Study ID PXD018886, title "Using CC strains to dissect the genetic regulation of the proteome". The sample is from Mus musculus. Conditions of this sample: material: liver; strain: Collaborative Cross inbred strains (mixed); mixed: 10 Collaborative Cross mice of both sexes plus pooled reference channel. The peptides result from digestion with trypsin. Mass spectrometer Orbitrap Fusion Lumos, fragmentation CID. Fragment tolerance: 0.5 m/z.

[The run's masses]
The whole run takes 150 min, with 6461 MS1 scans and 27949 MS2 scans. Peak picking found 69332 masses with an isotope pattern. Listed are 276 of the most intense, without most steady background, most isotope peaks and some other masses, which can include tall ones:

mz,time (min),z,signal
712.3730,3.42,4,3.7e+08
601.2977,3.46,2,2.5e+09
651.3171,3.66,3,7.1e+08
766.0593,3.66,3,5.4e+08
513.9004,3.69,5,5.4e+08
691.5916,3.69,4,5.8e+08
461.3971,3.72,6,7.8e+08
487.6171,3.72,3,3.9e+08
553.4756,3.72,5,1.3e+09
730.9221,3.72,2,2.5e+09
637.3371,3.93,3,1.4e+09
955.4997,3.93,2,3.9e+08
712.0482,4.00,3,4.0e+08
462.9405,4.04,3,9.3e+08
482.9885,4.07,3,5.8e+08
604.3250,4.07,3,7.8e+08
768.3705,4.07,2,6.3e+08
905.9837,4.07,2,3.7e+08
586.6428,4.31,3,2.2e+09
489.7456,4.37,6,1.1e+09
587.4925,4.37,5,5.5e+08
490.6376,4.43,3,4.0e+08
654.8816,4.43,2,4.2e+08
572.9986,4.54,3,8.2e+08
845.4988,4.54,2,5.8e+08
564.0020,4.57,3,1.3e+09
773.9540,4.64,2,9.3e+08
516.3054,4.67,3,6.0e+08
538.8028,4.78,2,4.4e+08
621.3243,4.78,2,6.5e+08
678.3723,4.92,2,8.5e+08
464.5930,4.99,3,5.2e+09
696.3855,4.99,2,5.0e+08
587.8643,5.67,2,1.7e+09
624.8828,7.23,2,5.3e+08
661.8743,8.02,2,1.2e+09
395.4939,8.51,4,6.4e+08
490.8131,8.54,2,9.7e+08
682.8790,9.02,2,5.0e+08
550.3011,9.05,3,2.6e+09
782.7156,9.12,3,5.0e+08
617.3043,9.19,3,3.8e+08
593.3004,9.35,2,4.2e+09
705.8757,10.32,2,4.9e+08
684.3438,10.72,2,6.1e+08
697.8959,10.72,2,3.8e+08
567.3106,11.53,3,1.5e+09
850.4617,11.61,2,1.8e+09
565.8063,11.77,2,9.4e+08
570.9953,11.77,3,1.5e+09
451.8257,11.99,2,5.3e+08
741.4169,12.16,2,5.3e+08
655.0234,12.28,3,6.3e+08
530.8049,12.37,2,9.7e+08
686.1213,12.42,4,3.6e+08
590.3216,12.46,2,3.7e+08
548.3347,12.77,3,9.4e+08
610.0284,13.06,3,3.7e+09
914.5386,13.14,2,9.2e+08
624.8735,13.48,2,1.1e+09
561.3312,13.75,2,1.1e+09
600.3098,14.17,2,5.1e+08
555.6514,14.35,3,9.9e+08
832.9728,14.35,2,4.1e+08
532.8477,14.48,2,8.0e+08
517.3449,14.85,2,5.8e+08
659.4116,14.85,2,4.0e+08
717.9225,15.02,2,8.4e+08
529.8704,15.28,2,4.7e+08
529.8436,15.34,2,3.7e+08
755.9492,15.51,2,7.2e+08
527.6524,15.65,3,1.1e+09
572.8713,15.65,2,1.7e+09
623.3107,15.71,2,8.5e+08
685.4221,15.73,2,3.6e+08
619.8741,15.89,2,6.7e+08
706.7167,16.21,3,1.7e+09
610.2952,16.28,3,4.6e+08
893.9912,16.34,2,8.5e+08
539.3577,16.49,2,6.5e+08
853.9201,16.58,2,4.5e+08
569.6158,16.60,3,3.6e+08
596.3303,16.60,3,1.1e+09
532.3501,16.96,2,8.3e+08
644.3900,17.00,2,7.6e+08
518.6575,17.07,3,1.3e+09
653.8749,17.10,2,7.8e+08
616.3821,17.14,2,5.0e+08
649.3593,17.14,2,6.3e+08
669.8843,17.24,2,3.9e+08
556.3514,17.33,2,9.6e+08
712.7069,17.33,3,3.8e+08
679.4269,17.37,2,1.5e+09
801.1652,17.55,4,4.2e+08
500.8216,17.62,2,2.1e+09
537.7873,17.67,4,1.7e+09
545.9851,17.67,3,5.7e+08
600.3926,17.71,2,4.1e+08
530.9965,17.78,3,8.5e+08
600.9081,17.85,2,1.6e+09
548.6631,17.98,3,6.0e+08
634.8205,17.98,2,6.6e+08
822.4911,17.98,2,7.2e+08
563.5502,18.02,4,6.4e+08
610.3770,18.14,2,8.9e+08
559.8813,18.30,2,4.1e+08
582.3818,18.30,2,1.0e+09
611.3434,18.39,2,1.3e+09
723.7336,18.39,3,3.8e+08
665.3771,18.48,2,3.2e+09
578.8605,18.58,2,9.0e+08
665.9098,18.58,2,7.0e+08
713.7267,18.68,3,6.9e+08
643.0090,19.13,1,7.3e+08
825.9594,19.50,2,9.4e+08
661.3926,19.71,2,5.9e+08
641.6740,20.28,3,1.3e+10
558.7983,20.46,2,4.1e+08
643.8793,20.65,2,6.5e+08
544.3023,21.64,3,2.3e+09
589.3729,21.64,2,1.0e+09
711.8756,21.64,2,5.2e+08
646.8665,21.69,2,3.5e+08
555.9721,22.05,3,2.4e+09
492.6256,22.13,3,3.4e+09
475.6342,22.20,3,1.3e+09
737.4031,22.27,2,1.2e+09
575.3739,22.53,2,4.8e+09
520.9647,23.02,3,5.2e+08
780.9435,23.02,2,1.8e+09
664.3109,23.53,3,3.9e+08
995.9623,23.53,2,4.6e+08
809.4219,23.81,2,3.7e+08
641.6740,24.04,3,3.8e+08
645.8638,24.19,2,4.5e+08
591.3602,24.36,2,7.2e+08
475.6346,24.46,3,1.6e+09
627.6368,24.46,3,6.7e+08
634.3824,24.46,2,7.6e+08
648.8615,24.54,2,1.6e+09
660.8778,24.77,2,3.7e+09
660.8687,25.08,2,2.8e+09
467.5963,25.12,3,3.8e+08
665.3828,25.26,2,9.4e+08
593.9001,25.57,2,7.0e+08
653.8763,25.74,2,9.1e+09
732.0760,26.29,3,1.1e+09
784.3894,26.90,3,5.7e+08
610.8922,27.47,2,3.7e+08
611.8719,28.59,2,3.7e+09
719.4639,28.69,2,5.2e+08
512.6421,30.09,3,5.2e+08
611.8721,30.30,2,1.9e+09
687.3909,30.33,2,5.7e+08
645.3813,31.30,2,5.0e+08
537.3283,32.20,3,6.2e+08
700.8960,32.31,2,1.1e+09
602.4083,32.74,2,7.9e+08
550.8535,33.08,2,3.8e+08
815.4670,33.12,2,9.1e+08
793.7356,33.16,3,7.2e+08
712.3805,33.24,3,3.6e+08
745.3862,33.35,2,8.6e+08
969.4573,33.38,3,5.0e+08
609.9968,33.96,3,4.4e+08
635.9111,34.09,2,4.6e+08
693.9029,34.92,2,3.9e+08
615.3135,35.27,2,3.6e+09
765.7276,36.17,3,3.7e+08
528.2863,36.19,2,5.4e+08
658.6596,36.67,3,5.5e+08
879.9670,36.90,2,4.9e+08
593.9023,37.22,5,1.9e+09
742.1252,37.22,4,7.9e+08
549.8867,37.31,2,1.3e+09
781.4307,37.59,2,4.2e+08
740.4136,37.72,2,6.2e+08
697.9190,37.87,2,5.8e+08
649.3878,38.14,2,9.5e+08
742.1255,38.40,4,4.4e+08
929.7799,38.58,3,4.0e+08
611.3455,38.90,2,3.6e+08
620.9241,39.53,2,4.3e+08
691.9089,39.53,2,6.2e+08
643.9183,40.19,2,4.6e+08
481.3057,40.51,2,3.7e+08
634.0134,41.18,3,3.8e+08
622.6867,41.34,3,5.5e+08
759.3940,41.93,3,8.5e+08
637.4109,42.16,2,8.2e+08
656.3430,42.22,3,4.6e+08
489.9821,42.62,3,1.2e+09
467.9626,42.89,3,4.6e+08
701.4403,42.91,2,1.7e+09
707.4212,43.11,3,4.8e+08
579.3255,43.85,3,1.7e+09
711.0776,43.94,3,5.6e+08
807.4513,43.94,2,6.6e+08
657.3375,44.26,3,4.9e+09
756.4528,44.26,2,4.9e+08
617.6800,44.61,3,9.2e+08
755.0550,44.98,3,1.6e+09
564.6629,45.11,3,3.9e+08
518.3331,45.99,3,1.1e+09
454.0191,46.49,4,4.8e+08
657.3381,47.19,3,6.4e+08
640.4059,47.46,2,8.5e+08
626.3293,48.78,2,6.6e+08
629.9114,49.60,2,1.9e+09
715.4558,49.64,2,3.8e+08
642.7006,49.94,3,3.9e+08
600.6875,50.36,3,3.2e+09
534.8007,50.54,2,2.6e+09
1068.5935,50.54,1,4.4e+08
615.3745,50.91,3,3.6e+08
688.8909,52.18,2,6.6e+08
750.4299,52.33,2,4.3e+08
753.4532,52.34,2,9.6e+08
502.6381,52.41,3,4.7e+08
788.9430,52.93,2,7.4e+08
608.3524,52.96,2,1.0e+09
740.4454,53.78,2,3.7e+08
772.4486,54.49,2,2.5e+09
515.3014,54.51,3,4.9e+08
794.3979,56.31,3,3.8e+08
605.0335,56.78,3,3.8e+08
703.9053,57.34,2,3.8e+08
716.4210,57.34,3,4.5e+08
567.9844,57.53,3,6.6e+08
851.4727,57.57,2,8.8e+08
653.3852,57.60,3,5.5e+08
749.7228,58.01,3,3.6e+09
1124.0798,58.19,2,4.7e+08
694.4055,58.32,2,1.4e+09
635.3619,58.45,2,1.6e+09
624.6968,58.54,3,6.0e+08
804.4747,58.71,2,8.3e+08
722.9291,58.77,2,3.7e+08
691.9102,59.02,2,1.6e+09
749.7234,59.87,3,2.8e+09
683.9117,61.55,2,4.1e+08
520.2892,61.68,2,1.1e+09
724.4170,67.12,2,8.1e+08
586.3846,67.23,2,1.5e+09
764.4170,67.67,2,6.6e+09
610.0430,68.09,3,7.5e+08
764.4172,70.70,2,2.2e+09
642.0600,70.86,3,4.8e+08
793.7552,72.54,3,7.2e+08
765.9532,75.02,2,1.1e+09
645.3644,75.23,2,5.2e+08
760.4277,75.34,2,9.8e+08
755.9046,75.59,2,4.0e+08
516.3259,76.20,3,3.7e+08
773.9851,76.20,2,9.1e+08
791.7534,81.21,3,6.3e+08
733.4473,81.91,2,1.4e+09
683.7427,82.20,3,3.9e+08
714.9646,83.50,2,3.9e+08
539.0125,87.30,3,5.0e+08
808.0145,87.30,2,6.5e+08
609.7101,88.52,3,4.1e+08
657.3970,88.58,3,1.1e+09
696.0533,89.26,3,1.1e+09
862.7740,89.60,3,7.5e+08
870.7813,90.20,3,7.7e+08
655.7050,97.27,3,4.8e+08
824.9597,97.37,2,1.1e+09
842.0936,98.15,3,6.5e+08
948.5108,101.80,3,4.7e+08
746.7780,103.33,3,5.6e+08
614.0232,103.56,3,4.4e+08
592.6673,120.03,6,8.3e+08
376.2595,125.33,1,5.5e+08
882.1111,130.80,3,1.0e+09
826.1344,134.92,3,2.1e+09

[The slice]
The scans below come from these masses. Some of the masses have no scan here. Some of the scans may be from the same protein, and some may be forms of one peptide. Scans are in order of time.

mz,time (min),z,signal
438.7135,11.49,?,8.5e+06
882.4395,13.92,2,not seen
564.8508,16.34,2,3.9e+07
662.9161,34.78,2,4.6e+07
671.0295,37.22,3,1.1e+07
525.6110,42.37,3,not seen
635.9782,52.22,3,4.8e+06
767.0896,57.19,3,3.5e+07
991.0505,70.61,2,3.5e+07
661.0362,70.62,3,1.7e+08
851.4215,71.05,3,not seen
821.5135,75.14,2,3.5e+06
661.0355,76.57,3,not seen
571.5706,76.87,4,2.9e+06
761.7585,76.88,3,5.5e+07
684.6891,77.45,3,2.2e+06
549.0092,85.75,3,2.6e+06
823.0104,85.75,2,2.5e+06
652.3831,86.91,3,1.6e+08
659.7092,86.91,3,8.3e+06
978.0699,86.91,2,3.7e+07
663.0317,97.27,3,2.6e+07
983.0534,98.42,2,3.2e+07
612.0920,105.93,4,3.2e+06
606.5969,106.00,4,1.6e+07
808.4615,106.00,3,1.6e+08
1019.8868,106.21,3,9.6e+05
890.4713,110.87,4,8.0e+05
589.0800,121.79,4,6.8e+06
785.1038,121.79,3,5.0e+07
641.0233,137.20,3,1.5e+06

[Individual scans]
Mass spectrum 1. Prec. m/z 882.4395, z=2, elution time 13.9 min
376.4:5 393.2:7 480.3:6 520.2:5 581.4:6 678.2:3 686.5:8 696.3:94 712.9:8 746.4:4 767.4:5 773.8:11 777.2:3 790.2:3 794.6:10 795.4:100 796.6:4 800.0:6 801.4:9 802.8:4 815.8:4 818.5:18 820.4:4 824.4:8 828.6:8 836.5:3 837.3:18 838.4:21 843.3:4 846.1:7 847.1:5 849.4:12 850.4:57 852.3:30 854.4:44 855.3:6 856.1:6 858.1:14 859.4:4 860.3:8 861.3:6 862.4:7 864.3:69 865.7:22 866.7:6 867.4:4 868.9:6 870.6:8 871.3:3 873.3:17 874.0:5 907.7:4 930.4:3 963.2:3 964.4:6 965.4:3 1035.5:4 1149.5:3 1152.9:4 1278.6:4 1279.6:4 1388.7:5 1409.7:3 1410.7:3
Ions assigned: no assignments
Leading candidate: none found

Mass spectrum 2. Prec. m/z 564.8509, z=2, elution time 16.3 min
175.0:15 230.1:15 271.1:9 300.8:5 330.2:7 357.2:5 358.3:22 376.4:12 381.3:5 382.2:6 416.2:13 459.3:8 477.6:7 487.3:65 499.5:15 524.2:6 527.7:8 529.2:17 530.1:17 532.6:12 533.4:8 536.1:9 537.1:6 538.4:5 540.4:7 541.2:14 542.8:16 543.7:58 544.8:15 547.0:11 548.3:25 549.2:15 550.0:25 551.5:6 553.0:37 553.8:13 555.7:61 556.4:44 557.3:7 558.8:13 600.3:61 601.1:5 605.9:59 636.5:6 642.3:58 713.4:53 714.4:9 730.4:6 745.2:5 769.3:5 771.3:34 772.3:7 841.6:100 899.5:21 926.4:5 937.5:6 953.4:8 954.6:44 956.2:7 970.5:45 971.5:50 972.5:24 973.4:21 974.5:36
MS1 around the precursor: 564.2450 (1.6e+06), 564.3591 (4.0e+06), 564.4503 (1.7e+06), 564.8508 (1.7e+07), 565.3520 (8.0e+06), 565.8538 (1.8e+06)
Ions assigned:
ion	m/z
b5	841.6
b2	487.3
precursor-H2O(2+)	555.7
b3	600.3
y5	642.3
b4	713.4
b6	954.6
y6	771.3
b1	358.3
y4	529.2
y1	175.0
y3	416.2
y2-NH3	271.1
b4+i	714.4
a2	459.3
a1	330.2
y6+i	772.3
b6-NH3	937.5
b3+i	601.1
Leading candidate: (tmt)-QELLQLR
Certainty: high
Protein: Cingulin (Cgn, P59242) (or a close relative)

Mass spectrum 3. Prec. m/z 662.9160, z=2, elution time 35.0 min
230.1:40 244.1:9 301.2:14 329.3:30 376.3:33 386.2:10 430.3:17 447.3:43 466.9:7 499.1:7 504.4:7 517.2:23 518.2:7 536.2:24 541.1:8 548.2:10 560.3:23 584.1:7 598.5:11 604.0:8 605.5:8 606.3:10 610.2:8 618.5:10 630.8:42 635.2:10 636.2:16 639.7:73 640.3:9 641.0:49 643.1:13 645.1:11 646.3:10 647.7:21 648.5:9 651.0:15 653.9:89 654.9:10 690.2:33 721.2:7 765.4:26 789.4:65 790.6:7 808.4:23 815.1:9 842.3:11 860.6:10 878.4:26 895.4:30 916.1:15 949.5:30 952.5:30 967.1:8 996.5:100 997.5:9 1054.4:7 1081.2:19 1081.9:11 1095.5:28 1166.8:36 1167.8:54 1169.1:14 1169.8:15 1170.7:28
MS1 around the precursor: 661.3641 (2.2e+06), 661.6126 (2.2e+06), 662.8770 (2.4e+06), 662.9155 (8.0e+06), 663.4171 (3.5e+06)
Ions assigned:
ion	m/z
y7	996.5
precursor-H2O(2+)	653.9
y2	447.3
y1	376.3
y6	895.4
b1	329.3
b7	949.5
b6	878.4
b5	765.4
y5	808.4
b3	517.2
y3	560.3
b2	430.3
a1	301.2
y7+i	997.5
b3+i	518.2
Leading candidate: (tmt)-VTSFTLAK(tmt)
Certainty: very high
Protein: Putative phospholipase B-like 2 (Plbd2, Q3TCN2)

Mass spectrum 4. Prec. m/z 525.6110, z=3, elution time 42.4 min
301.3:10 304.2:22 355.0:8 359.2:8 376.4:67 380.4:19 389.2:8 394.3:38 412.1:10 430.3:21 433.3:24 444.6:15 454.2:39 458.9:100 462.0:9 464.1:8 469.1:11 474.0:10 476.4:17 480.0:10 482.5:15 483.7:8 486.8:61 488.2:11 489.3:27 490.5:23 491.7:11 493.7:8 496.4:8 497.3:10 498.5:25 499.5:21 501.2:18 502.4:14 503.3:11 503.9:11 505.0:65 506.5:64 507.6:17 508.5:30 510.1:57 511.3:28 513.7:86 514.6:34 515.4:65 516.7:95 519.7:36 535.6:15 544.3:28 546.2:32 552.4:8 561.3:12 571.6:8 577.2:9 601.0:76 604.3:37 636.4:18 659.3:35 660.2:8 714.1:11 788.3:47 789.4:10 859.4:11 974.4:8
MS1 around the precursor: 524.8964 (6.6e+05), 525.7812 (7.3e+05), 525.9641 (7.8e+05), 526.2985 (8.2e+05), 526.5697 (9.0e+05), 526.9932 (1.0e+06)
Ions assigned:
ion	m/z
b5(2+)	458.9
b6(2+)	515.4
y6	788.3
b2	454.2
precursor-H2O(3+)	519.7
y5	659.3
y4	546.2
y3	433.3
y2	304.2
b8(2+)	636.4
y8(2+)	561.3
y7(2+)	488.2
b3(2+)	301.3
y6+i	789.4
y5+i	660.2
b7(2+)	571.6
y7	974.4
y8-H2O(2+)	552.4
Leading candidate: (tmt)-SHFWELIEER
Certainty: very high
Protein: E3 ubiquitin-protein ligase makorin-1 (Mkrn1, Q9QXP6)

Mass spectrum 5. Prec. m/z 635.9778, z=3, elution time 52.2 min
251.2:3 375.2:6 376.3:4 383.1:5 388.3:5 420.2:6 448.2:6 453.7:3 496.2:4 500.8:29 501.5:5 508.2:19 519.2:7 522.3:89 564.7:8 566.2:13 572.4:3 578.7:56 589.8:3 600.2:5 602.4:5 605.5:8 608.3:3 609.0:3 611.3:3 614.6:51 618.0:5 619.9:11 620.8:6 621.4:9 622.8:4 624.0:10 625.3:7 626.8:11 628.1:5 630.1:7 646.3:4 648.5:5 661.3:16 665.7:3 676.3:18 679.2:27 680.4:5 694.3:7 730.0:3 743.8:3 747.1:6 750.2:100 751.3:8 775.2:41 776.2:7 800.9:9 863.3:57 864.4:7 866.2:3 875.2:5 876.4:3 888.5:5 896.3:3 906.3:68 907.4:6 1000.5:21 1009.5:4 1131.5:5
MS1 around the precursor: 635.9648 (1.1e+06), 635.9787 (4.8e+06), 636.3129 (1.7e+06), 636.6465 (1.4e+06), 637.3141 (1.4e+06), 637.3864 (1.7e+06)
Ions assigned:
ion	m/z
y6	750.2
b7(2+)	522.3
b6	906.3
y7	863.3
b8(2+)	578.7
b9(2+)	614.6
b5	775.2
y8(2+)	500.8
y5	679.2
y8	1000.5
b4	676.3
y5-H2O	661.3
y9(2+)	566.2
b12(2+)	800.9
y6+i	751.3
y7+i	864.4
b10(2+)	694.3
y4	519.2
b5+i	776.2
b6+i	907.4
b2	448.2
y9	1131.5
y5+i	680.4
b11(2+)	743.8
y12(2+)	730.0
Leading candidate: (tmt)-SMPMVMHLAC(cam)VNMR
Certainty: very high
Protein: Probable imidazolonepropionase (Amdhd1, Q9DBA8)

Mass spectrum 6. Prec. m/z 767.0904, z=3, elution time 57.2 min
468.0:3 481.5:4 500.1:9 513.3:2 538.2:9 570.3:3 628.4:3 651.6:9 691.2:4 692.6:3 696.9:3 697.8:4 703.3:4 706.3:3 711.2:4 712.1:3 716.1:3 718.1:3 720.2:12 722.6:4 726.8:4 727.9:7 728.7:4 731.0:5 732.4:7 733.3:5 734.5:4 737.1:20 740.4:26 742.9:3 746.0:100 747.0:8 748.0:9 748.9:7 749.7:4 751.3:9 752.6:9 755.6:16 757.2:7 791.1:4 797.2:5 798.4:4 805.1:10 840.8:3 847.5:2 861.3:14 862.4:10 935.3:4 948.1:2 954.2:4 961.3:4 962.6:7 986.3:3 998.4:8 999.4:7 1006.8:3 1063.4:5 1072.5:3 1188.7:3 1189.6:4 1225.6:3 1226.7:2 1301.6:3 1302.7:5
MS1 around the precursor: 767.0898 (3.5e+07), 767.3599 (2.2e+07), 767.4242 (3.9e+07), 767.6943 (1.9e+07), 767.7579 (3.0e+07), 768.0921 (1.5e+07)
Ions assigned:
ion	m/z
y8	861.3
b11(2+)	720.2
b13(2+)	805.1
b10(2+)	651.6
y9(2+)	500.1
y9	998.4
y9+i	999.4
b7	961.3
y13(2+)	726.8
y6	691.2
b10	1301.6
b4	570.3
y11	1225.6
b3	513.3
b6	847.5
y11+i	1226.7
Leading candidate: (tmt)-VLAGYNNLNLHGIAM(ox)NAIR
Certainty: very high
Protein: Peroxisomal acyl-coenzyme A oxidase 2 (Acox2, Q9QXD1)

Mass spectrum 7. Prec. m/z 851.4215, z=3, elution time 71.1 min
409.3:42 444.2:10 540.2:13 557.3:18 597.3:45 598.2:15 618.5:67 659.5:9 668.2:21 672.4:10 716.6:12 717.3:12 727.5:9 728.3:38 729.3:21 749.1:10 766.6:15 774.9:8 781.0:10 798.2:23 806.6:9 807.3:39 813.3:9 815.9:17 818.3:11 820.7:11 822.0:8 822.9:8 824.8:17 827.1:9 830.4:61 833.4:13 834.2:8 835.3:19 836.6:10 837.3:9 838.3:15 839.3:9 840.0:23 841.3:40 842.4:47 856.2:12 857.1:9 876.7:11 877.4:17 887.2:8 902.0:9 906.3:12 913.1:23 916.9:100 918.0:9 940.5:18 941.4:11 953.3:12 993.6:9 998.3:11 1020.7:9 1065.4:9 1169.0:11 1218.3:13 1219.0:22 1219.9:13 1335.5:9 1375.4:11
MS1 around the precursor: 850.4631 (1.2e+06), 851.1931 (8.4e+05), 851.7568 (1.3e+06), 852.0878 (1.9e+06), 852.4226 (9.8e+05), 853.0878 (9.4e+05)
Ions assigned:
ion	m/z
b10(2+)	618.5
y5	597.3
y3	409.3
y7	841.3
b13(2+)	807.3
y6	728.3
b15(2+)	913.1
b11(2+)	668.2
y6+i	729.3
y8	940.5
b3	557.3
y5+i	598.2
y4	540.2
y18(2+) or b17-H2O(2+)	998.3
y8+i	941.4
b2	444.2
b4	672.4
y11(2+)	659.5
b7	993.6
Leading candidate: (tmt)-TIIDM(ox)SSANGVDYVIMGMPHR
Certainty: very high
Protein: 2-oxoglutarate dehydrogenase complex component E1 (Ogdh, Q60597)

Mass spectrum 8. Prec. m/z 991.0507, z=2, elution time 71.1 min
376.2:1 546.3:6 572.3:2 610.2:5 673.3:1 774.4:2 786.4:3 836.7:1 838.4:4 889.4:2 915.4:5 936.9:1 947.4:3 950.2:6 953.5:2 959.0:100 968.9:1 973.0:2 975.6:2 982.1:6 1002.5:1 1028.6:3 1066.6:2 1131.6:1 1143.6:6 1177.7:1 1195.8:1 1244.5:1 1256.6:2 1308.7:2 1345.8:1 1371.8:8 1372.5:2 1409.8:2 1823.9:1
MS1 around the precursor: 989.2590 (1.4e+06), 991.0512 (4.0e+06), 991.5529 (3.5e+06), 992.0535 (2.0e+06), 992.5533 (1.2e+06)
Ions assigned:
ion	m/z
b10	1371.8
precursor-H2O(2+)	982.1
b8	1143.6
b6	915.4
y3	610.2
y5	838.4
b7	1028.6
b5	786.4
y6	953.5
y7	1066.6
b3	572.3
b9	1256.6
y1	376.2
b4	673.3
Leading candidate: (tmt)-TLQTLEIDLDSM(ox)K(tmt)
Certainty: very high
Protein: Keratin, type I cytoskeletal 18 (Krt18, P05784) (or a close relative)

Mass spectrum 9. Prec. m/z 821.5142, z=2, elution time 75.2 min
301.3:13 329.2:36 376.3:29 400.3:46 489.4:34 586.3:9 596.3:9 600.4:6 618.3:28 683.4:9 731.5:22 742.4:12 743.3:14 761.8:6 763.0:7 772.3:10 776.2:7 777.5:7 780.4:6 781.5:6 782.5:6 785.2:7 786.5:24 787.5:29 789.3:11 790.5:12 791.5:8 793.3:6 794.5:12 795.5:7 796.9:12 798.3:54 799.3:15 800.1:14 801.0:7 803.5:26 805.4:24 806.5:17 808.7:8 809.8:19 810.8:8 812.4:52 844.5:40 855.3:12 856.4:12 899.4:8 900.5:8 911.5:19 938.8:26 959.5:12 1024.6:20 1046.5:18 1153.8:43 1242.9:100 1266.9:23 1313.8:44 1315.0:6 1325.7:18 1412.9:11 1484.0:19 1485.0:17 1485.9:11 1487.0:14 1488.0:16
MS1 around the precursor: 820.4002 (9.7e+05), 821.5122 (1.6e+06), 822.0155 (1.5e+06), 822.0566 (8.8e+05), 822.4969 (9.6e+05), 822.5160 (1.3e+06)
Ions assigned:
ion	m/z
y9	1242.9
b6	798.3
precursor-H2O(2+)	812.4
b2	400.3
y10	1313.8
b9	1153.8
y5	844.5
b1	329.2
y2	489.4
y1	376.3
y3	618.3
b10	1266.9
y4	731.5
b8	1024.6
b7	911.5
y7	1046.5
b6+i	799.3
a1	301.3
y6	959.5
b4	596.3
b5	683.4
y3-H2O	600.4
b6-NH3	781.5
b6-H2O	780.4
Leading candidate: (tmt)-VAPVSDIIEIK(tmt)
Certainty: very high
Protein: Electron transfer flavoprotein subunit alpha, mitochondrial (Etfa, Q99LC5)

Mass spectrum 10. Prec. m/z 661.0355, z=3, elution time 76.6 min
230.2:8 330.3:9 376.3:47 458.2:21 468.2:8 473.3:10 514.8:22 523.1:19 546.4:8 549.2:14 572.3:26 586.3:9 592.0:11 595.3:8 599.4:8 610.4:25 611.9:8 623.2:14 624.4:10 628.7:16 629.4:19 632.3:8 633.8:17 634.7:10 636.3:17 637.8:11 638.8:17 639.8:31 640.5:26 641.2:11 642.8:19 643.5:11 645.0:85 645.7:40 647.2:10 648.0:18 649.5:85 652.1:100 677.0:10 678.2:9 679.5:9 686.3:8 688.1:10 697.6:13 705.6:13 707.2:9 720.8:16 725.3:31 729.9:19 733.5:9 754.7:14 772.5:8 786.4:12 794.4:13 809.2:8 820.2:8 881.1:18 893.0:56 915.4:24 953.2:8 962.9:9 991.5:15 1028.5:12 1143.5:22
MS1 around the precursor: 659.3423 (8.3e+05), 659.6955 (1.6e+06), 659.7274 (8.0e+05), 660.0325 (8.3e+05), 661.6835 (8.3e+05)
The same neutral mass as scan 8, in a different charge state, but 5 min later. Recurring here: that scan's b5, b6, b7, b8, y1, y3 and y6.
Ions assigned:
ion	m/z
y1	376.3
y4	725.3
b3 or b8(2+)	572.3
y3	610.4
b6	915.4
b7(2+)	514.8
b8	1143.5
b6(2+)	458.2
b11(2+)	729.9
y2	523.1
b9(2+)	628.7
y10(2+)	705.6
b5	786.4
b7	1028.5
y4-H2O	707.2
y6	953.2
b10(2+)	686.3
y6-H2O(2+)	468.2
Leading candidate: (tmt)-TLQTLEIDLDSM(ox)K(tmt)
Certainty: very high
Protein: Keratin, type I cytoskeletal 18 (Krt18, P05784) (or a close relative)

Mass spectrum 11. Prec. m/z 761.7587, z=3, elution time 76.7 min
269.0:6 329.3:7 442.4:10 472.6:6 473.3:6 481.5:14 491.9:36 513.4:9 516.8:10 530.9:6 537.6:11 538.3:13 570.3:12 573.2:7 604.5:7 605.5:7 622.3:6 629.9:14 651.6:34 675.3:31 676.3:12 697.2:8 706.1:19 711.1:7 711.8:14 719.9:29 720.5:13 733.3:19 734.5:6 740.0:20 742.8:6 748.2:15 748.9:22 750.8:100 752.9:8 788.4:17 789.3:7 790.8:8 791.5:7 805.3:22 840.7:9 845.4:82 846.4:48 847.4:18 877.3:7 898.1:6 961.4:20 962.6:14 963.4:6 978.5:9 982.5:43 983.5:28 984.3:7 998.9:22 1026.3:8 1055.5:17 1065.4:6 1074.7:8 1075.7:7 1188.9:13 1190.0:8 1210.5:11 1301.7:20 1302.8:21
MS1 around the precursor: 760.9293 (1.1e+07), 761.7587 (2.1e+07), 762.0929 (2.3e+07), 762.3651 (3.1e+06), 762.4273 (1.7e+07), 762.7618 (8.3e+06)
Compared with scan 6, this peptide measures about 16.00 Da lighter. Shared peaks include scan 6's b3, b4, b7, b10, b10(2+), b11(2+) and b13(2+). Moved by the same mass, divided by the ion's charge: scan 6's y6 to 675.3, y8 to 845.4, y9 to 982.5, y9(2+) to 491.9.
Ions assigned:
ion	m/z
y8	845.4
y8+i	846.4
y9	982.5
y9(2+)	491.9
b10(2+)	651.6
y6	675.3
b11(2+)	719.9
y9+i	983.5
b12(2+)	748.9
b17(2+)	998.9
b13(2+)	805.3
b10+i	1302.8
b10	1301.7
b7	961.4
b5	733.3
y7	788.4
b18(2+)	1055.5
b7+i	962.6
b4	570.3
y6+i	676.3
b2	442.4
y18(2+)	978.5
b3	513.4
b14(2+)	840.7
b1	329.3
y7+i	789.3
y4	473.3
Leading candidate: (tmt)-VLAGYNNLNLHGIAMNAIR
Certainty: very high
Protein: Peroxisomal acyl-coenzyme A oxidase 2 (Acox2, Q9QXD1)

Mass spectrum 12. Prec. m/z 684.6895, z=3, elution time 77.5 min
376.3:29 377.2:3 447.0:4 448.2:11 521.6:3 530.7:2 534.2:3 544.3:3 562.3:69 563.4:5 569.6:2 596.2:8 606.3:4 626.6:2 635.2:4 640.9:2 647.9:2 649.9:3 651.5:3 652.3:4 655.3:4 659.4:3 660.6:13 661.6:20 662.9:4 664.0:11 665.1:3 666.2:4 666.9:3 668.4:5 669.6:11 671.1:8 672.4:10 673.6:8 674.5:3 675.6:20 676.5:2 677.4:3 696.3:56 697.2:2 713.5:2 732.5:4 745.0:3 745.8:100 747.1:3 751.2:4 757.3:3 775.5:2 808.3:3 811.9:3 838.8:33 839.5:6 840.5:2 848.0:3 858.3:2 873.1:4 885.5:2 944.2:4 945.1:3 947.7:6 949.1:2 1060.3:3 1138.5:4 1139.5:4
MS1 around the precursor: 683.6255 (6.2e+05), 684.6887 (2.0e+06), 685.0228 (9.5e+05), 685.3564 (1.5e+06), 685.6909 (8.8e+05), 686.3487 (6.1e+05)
Ions assigned:
ion	m/z
b12(2+)	745.8
y2	562.3
b11(2+)	696.3
y13(2+) or b13(2+)	838.8
y1	376.3
y3	661.6
b10(2+)	660.6
b2	448.2
b9(2+)	596.2
y2+i	563.4
y4	732.5
y2-H2O	544.3
Leading candidate: (tmt)-FAPPDTSDMEAVWK(tmt)
Certainty: very high
Protein: Vesicle-associated membrane protein-associated protein B (Vapb, Q9QY76)

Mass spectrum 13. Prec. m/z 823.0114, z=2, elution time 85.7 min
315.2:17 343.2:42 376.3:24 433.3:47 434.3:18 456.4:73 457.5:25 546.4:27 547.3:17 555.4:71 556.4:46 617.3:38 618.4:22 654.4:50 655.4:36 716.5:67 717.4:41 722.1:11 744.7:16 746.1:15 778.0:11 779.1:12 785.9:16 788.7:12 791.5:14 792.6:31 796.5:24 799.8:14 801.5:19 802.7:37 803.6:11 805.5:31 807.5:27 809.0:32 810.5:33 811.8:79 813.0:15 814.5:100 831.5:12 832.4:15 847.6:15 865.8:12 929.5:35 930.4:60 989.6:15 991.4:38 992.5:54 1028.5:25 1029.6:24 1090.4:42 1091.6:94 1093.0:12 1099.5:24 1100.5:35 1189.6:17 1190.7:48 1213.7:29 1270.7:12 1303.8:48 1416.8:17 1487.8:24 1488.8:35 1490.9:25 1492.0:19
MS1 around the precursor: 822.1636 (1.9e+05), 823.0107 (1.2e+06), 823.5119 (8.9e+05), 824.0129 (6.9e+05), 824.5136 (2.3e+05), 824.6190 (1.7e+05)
Ions assigned:
ion	m/z
b2	456.4
b3	555.4
y5	716.5
b4	654.4
y2	433.3
y8	1090.4
b1	343.2
y4	617.3
y7	991.4
b6	929.5
y3	546.4
b2+i	457.5
b7	1028.5
b8	1099.5
b5-H2O	796.5
y1	376.3
y2+i	434.3
y9	1189.6
a1	315.2
y6	831.5
Leading candidate: (tmt)-LLVVC(cam)DVALGK(tmt)
Certainty: very high
Protein: Protein mono-ADP-ribosyltransferase PARP4 (Parp4, E9PYK3)

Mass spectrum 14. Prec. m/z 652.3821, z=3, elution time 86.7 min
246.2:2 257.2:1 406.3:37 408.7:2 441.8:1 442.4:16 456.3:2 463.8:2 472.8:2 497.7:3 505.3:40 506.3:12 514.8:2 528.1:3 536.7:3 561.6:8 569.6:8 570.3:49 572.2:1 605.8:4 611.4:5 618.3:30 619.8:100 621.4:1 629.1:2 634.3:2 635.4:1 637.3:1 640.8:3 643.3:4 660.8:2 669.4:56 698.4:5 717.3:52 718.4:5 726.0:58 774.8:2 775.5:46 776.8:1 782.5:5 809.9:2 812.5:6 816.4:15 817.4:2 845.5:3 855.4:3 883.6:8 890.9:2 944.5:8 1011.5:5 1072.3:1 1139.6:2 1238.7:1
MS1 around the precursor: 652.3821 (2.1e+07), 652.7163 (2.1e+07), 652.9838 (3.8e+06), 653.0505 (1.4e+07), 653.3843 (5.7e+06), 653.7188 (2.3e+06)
Ions assigned:
ion	m/z
b9(2+)	619.8
b11(2+)	726.0
b10(2+)	669.4
y6	717.3
b8(2+)	570.3
b12(2+)	775.5
y4	505.3
y3	406.3
y5	618.3
b6(2+)	442.4
y7	816.4
b6	883.6
b8-H2O(2+) or b8-NH3(2+)	561.6
b3	569.6
y8	944.5
b5	812.5
y6+i	718.4
b7	1011.5
b4	698.4
y9(2+)	536.7
y8(2+)	472.8
y7+i	817.4
b14(2+)	890.9
y8-H2O(2+)	463.8
b8	1139.6
b9	1238.7
Leading candidate: (tmt)-LLLENAQQVVLVC(cam)AR
Certainty: very high
Protein: Probable imidazolonepropionase (Amdhd1, Q9DBA8)

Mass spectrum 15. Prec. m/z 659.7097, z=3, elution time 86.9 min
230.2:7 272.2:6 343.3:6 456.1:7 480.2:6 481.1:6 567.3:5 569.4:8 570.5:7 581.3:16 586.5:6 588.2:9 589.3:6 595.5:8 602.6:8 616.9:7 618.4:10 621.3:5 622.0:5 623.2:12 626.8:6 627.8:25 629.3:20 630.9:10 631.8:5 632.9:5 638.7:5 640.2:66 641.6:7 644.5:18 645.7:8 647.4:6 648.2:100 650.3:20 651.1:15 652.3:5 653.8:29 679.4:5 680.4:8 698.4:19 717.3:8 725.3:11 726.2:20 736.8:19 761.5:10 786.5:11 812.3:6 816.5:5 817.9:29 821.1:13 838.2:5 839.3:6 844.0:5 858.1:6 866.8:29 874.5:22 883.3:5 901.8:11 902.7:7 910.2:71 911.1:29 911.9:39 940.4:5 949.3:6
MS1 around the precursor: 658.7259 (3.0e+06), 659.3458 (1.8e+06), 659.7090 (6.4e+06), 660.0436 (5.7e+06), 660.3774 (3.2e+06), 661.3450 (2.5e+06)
Ions assigned: no assignments
Leading candidate: no confident match

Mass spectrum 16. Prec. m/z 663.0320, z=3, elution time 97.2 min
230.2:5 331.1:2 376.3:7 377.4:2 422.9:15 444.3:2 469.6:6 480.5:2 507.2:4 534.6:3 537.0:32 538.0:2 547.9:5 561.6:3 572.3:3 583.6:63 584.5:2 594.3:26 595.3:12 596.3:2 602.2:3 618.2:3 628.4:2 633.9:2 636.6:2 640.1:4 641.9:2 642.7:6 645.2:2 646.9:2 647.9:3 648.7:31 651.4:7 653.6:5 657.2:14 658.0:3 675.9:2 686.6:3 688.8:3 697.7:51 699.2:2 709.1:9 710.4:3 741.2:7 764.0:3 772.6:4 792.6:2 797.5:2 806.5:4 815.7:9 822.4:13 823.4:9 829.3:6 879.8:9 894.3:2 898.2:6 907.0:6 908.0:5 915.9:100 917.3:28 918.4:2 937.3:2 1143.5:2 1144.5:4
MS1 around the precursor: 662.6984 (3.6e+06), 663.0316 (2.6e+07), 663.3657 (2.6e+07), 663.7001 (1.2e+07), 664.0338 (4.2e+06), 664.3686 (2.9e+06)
Ions assigned: no assignments
Leading candidate: unassigned

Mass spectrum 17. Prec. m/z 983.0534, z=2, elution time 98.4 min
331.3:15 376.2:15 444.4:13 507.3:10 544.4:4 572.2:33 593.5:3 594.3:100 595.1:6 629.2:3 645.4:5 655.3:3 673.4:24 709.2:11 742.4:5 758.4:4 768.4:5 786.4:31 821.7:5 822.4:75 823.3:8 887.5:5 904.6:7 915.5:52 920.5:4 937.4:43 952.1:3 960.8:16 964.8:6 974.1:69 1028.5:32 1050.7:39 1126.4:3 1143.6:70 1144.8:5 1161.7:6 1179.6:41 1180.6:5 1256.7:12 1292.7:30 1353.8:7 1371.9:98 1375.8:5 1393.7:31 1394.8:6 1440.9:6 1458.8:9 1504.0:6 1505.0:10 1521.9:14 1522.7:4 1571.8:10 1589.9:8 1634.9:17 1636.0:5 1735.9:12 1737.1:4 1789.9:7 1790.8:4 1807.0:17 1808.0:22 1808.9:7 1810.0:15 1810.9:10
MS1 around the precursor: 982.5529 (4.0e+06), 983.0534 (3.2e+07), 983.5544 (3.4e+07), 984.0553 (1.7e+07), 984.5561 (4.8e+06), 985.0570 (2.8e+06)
Relative to scan 10, the neutral mass is about 15.99 Da lighter. The peaks in common include that scan's b5, b6, b7, b8 and y1. Moved by the same mass: that scan's y2 to 507.3, y3 to 594.3, y4 to 709.2, y6 to 937.4.
Ions assigned:
ion	m/z
y3	594.3
b10	1371.9
y5	822.4
b8	1143.6
precursor-H2O(2+)	974.1
b6	915.5
y6	937.4
y8	1179.6
y7	1050.7
b3	572.2
b7	1028.5
y10	1393.7
b5	786.4
y9	1292.7
b4	673.4
y12	1634.9
b1	331.3
y1	376.2
y11	1521.9
b2	444.4
b9	1256.7
y4	709.2
y2	507.3
b12-H2O	1571.8
b11	1458.8
b12	1589.9
y5+i	823.3
b10-H2O	1353.8
y10+i	1394.8
b11-H2O	1440.9
y8-H2O	1161.7
b8+i	1144.8
b5-H2O	768.4
a4	645.4
y12+i	1636.0
a6	887.5
y10-H2O	1375.8
y8+i	1180.6
y11+i	1522.7
y6-NH3	920.5
a3	544.4
a5	758.4
b4-H2O	655.3
Leading candidate: (tmt)-TLQTLEIDLDSMK(tmt)
Certainty: very high
Protein: Keratin, type I cytoskeletal 18 (Krt18, P05784) (or a close relative)

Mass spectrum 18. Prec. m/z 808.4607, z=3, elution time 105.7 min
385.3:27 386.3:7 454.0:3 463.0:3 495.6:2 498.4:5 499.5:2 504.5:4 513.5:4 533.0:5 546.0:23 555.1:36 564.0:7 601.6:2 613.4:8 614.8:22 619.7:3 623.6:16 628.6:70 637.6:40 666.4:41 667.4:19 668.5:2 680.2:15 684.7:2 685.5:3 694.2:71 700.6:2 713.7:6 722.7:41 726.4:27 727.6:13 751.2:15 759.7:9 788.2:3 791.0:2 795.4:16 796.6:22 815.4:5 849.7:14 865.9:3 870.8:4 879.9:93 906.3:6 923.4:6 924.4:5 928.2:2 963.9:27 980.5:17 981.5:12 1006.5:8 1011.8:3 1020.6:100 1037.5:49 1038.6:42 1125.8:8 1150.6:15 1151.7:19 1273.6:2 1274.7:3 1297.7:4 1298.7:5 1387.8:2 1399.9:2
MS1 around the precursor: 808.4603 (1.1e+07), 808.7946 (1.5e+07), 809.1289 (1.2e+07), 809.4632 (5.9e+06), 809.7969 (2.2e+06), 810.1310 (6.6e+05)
Ions assigned:
ion	m/z
b17(2+)	1020.6
b14(2+)	879.9
b10(2+)	694.2
y10	1037.5
b11(2+)	722.7
y6	666.4
b9(2+)	637.6
y3	385.3
b4	726.4
b16(2+)	963.9
y6+i	667.4
y9	980.5
y7	795.4
y11	1150.6
b12(2+)	751.2
y16(2+)	849.7
b4+i	727.6
y9+i	981.5
b3	613.4
y3+i	386.3
y8	923.4
y4	498.4
y12	1297.7
b9	1273.6
b15(2+)	928.2
Leading candidate: (tmt)-VFHLPTTTFIGGQEPALPLR
Certainty: very high
Protein: 2-oxoglutarate dehydrogenase complex component E1 (Ogdh, Q60597)

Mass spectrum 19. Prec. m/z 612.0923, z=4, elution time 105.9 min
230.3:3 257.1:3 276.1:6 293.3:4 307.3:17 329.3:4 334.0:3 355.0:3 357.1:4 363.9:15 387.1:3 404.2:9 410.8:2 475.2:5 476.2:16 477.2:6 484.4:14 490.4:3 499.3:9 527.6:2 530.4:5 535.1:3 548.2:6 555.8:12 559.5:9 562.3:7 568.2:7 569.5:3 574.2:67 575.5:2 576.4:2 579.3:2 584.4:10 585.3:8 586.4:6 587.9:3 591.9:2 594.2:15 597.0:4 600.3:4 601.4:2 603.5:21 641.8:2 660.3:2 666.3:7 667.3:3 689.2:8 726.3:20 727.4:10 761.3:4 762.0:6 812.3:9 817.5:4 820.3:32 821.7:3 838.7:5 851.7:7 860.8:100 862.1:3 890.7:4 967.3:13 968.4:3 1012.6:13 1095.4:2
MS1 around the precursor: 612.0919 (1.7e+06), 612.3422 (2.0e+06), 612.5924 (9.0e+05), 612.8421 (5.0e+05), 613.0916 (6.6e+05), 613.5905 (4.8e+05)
Ions assigned: no assignments
Leading candidate: unidentified

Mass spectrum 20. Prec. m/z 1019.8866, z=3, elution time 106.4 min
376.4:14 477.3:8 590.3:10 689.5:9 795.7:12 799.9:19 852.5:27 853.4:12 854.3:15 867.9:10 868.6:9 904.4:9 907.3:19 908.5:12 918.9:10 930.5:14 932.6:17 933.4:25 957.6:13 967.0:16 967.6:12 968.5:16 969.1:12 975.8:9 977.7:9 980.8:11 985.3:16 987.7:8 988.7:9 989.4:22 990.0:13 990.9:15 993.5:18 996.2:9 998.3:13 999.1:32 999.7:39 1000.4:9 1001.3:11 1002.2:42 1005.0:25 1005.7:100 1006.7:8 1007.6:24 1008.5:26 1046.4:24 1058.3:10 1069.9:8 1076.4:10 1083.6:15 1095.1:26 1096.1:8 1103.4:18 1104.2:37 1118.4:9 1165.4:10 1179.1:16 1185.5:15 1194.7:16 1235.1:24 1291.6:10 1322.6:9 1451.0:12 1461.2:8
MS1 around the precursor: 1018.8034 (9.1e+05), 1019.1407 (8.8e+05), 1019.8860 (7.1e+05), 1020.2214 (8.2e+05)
Ions assigned:
ion	m/z
y5	852.5
b14(2+)	989.4
y15(2+)	993.5
b16(2+)	1103.4
b13(2+)	932.6
y1	376.4
y5+i	853.4
y6	967.6
b12(2+)	867.9
y3	590.3
y9	1322.6
y4	689.5
y2	477.3
Leading candidate: (tmt)-WEHLIYQFGGHHELIDYVITK(tmt) at M+1
Certainty: very high
Protein: Probable imidazolonepropionase (Amdhd1, Q9DBA8)

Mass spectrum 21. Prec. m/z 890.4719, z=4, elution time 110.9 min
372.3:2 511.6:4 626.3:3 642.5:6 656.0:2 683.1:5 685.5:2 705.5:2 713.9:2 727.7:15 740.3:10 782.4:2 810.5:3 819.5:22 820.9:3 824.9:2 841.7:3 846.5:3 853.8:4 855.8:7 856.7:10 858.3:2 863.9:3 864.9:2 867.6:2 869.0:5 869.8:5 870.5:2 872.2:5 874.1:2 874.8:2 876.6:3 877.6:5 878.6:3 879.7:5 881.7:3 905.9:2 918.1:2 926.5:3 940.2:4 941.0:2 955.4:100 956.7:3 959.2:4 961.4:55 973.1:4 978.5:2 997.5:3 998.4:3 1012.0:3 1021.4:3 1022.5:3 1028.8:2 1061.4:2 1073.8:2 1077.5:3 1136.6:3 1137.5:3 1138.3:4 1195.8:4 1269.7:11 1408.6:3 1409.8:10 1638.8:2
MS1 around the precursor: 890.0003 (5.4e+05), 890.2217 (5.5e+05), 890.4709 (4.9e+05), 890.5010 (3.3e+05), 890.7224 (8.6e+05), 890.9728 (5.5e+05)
Ions assigned:
ion	m/z
b16(2+)	961.4
y15(2+)	819.5
b12(2+)	727.7
b24(2+)	1409.8
y7	740.3
b19(2+)	1138.3
b20(2+)	1195.8
y10	1021.4
y10+i	1022.5
y5	626.3
Leading candidate: (tmt)-EPPGLPRPLGPLPC(cam)PIPQEDFPALGGPC(cam)PPR at M+1
Certainty: high
Protein: E3 ubiquitin-protein ligase ZNF598 (Znf598, Q80YR4)

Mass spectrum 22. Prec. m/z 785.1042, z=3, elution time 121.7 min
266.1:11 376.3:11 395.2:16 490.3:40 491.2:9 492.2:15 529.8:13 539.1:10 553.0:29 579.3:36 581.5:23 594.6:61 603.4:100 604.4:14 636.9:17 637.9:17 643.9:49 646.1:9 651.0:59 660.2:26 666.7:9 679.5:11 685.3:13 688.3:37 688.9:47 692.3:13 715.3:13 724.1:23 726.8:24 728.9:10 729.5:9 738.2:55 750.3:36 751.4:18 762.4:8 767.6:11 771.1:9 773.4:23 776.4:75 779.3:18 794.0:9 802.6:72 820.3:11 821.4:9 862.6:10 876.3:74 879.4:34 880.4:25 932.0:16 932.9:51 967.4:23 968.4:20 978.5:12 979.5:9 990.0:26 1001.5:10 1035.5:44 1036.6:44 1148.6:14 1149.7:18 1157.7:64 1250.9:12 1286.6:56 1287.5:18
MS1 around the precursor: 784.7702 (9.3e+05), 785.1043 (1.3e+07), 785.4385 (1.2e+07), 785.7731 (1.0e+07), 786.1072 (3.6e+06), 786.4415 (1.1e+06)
Ions assigned:
ion	m/z
y3 or b8(2+)	603.4
b13(2+)	876.3
b12(2+)	802.6
b9-H2O(2+)	651.0
b11(2+)	738.2
b14(2+)	932.9
y7	1035.5
y2	490.3
b10(2+)	688.3
y4	750.3
b3	579.3
y5	879.4
b7(2+)	553.0
b15(2+)	990.0
b6	967.4
precursor-H2O(3+)	779.3
y4+i	751.4
b2	492.2
y8	1148.6
y6	978.5
b5	820.3
y11(2+)	767.6
y1	376.3
b11-H2O(2+)	728.9
y6+i	979.5
y2+i	491.2
Leading candidate: (tmt)-FDSQLFHTIGVEFLNK(tmt)
Certainty: very high
Protein: Ras-related protein Rab-9A (Rab9a, Q9R0M6)

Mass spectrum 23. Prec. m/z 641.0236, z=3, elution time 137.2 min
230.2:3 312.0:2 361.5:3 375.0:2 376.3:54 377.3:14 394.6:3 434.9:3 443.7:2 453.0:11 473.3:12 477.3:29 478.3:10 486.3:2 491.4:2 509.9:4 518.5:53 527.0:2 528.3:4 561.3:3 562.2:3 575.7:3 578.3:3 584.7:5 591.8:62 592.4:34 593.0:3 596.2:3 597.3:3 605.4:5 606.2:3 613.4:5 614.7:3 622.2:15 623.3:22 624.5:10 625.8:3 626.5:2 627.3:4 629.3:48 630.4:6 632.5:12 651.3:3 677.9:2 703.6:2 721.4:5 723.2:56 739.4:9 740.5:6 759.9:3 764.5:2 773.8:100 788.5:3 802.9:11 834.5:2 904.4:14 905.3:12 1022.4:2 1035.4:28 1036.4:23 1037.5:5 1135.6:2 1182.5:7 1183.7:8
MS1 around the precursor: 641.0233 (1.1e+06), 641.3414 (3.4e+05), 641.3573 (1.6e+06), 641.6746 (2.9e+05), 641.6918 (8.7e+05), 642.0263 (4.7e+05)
Ions assigned:
ion	m/z
b11(2+)	773.8
b8(2+)	591.8
b10(2+)	723.2
y1	376.3
b7(2+)	518.5
y2	477.3
b7	1035.4
b7+i	1036.4
y3-NH3	623.3
y3-H2O	622.2
b6	904.4
y1+i	377.3
b2-NH3	473.3
b9-H2O(2+)	632.5
b6(2+)	453.0
y2+i	478.3
y3-NH3+i	624.5
y4	739.4
b8	1182.5
b3	605.4
y4-H2O	721.4
b3+i	606.2
Leading candidate: (tmt)-LFDDLAMFVYTK(tmt)
Certainty: very high
Protein: Peroxisomal membrane protein 11C (Pex11g, Q6P6M5)

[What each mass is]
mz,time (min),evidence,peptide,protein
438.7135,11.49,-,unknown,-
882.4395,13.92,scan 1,unknown,-
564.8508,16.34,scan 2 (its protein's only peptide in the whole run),(tmt)-QELLQLR,Cgn (or a close relative) (rests on one peptide)
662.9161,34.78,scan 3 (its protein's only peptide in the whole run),(tmt)-VTSFTLAK(tmt),Plbd2 (rests on one peptide)
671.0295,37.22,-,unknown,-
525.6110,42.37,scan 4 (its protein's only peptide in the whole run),(tmt)-SHFWELIEER,Mkrn1 (rests on one peptide)
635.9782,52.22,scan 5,(tmt)-SMPMVMHLAC(cam)VNMR,Amdhd1
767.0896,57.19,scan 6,(tmt)-VLAGYNNLNLHGIAM(ox)NAIR,Acox2
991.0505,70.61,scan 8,(tmt)-TLQTLEIDLDSM(ox)K(tmt),Krt18 (or a close relative)
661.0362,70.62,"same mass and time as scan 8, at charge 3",(tmt)-TLQTLEIDLDSM(ox)K(tmt),Krt18 (or a close relative)
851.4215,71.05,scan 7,(tmt)-TIIDM(ox)SSANGVDYVIMGMPHR,Ogdh
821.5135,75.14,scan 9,(tmt)-VAPVSDIIEIK(tmt),Etfa
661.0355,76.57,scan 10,(tmt)-TLQTLEIDLDSM(ox)K(tmt),Krt18 (or a close relative)
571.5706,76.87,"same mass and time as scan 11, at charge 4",(tmt)-VLAGYNNLNLHGIAMNAIR,Acox2
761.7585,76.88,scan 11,(tmt)-VLAGYNNLNLHGIAMNAIR,Acox2
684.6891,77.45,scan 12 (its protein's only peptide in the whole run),(tmt)-FAPPDTSDMEAVWK(tmt),Vapb (rests on one peptide)
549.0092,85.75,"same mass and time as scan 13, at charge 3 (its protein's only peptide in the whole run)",(tmt)-LLVVC(cam)DVALGK(tmt),Parp4 (rests on one peptide)
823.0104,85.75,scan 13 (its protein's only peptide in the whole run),(tmt)-LLVVC(cam)DVALGK(tmt),Parp4 (rests on one peptide)
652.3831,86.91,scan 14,(tmt)-LLLENAQQVVLVC(cam)AR,Amdhd1
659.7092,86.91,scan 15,unknown,-
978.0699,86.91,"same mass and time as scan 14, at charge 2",(tmt)-LLLENAQQVVLVC(cam)AR,Amdhd1
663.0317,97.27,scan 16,unknown,-
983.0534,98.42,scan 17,(tmt)-TLQTLEIDLDSMK(tmt),Krt18 (or a close relative)
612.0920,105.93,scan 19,unknown,-
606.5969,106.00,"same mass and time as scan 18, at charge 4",(tmt)-VFHLPTTTFIGGQEPALPLR,Ogdh
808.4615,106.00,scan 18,(tmt)-VFHLPTTTFIGGQEPALPLR,Ogdh
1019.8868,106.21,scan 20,(tmt)-WEHLIYQFGGHHELIDYVITK(tmt) at M+1,Amdhd1
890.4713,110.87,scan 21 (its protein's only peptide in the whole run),(tmt)-EPPGLPRPLGPLPC(cam)PIPQEDFPALGGPC(cam)PPR at M+1,Znf598 (rests on one peptide)
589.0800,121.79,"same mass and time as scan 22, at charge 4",(tmt)-FDSQLFHTIGVEFLNK(tmt),Rab9a
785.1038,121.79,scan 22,(tmt)-FDSQLFHTIGVEFLNK(tmt),Rab9a
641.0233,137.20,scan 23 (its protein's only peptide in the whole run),(tmt)-LFDDLAMFVYTK(tmt),Pex11g (rests on one peptide)

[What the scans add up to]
- Scans 5, 14 and 20: 3 peptides of Probable imidazolonepropionase (Amdhd1, Q9DBA8). These scans cover residues 7-21, 343-356 and 399-419 of its 426 residues.
- Scans 7 and 18: 2 peptides of 2-oxoglutarate dehydrogenase complex component E1 (Ogdh, Q60597). These scans cover residues 185-204 and 292-312 of its 1023 residues.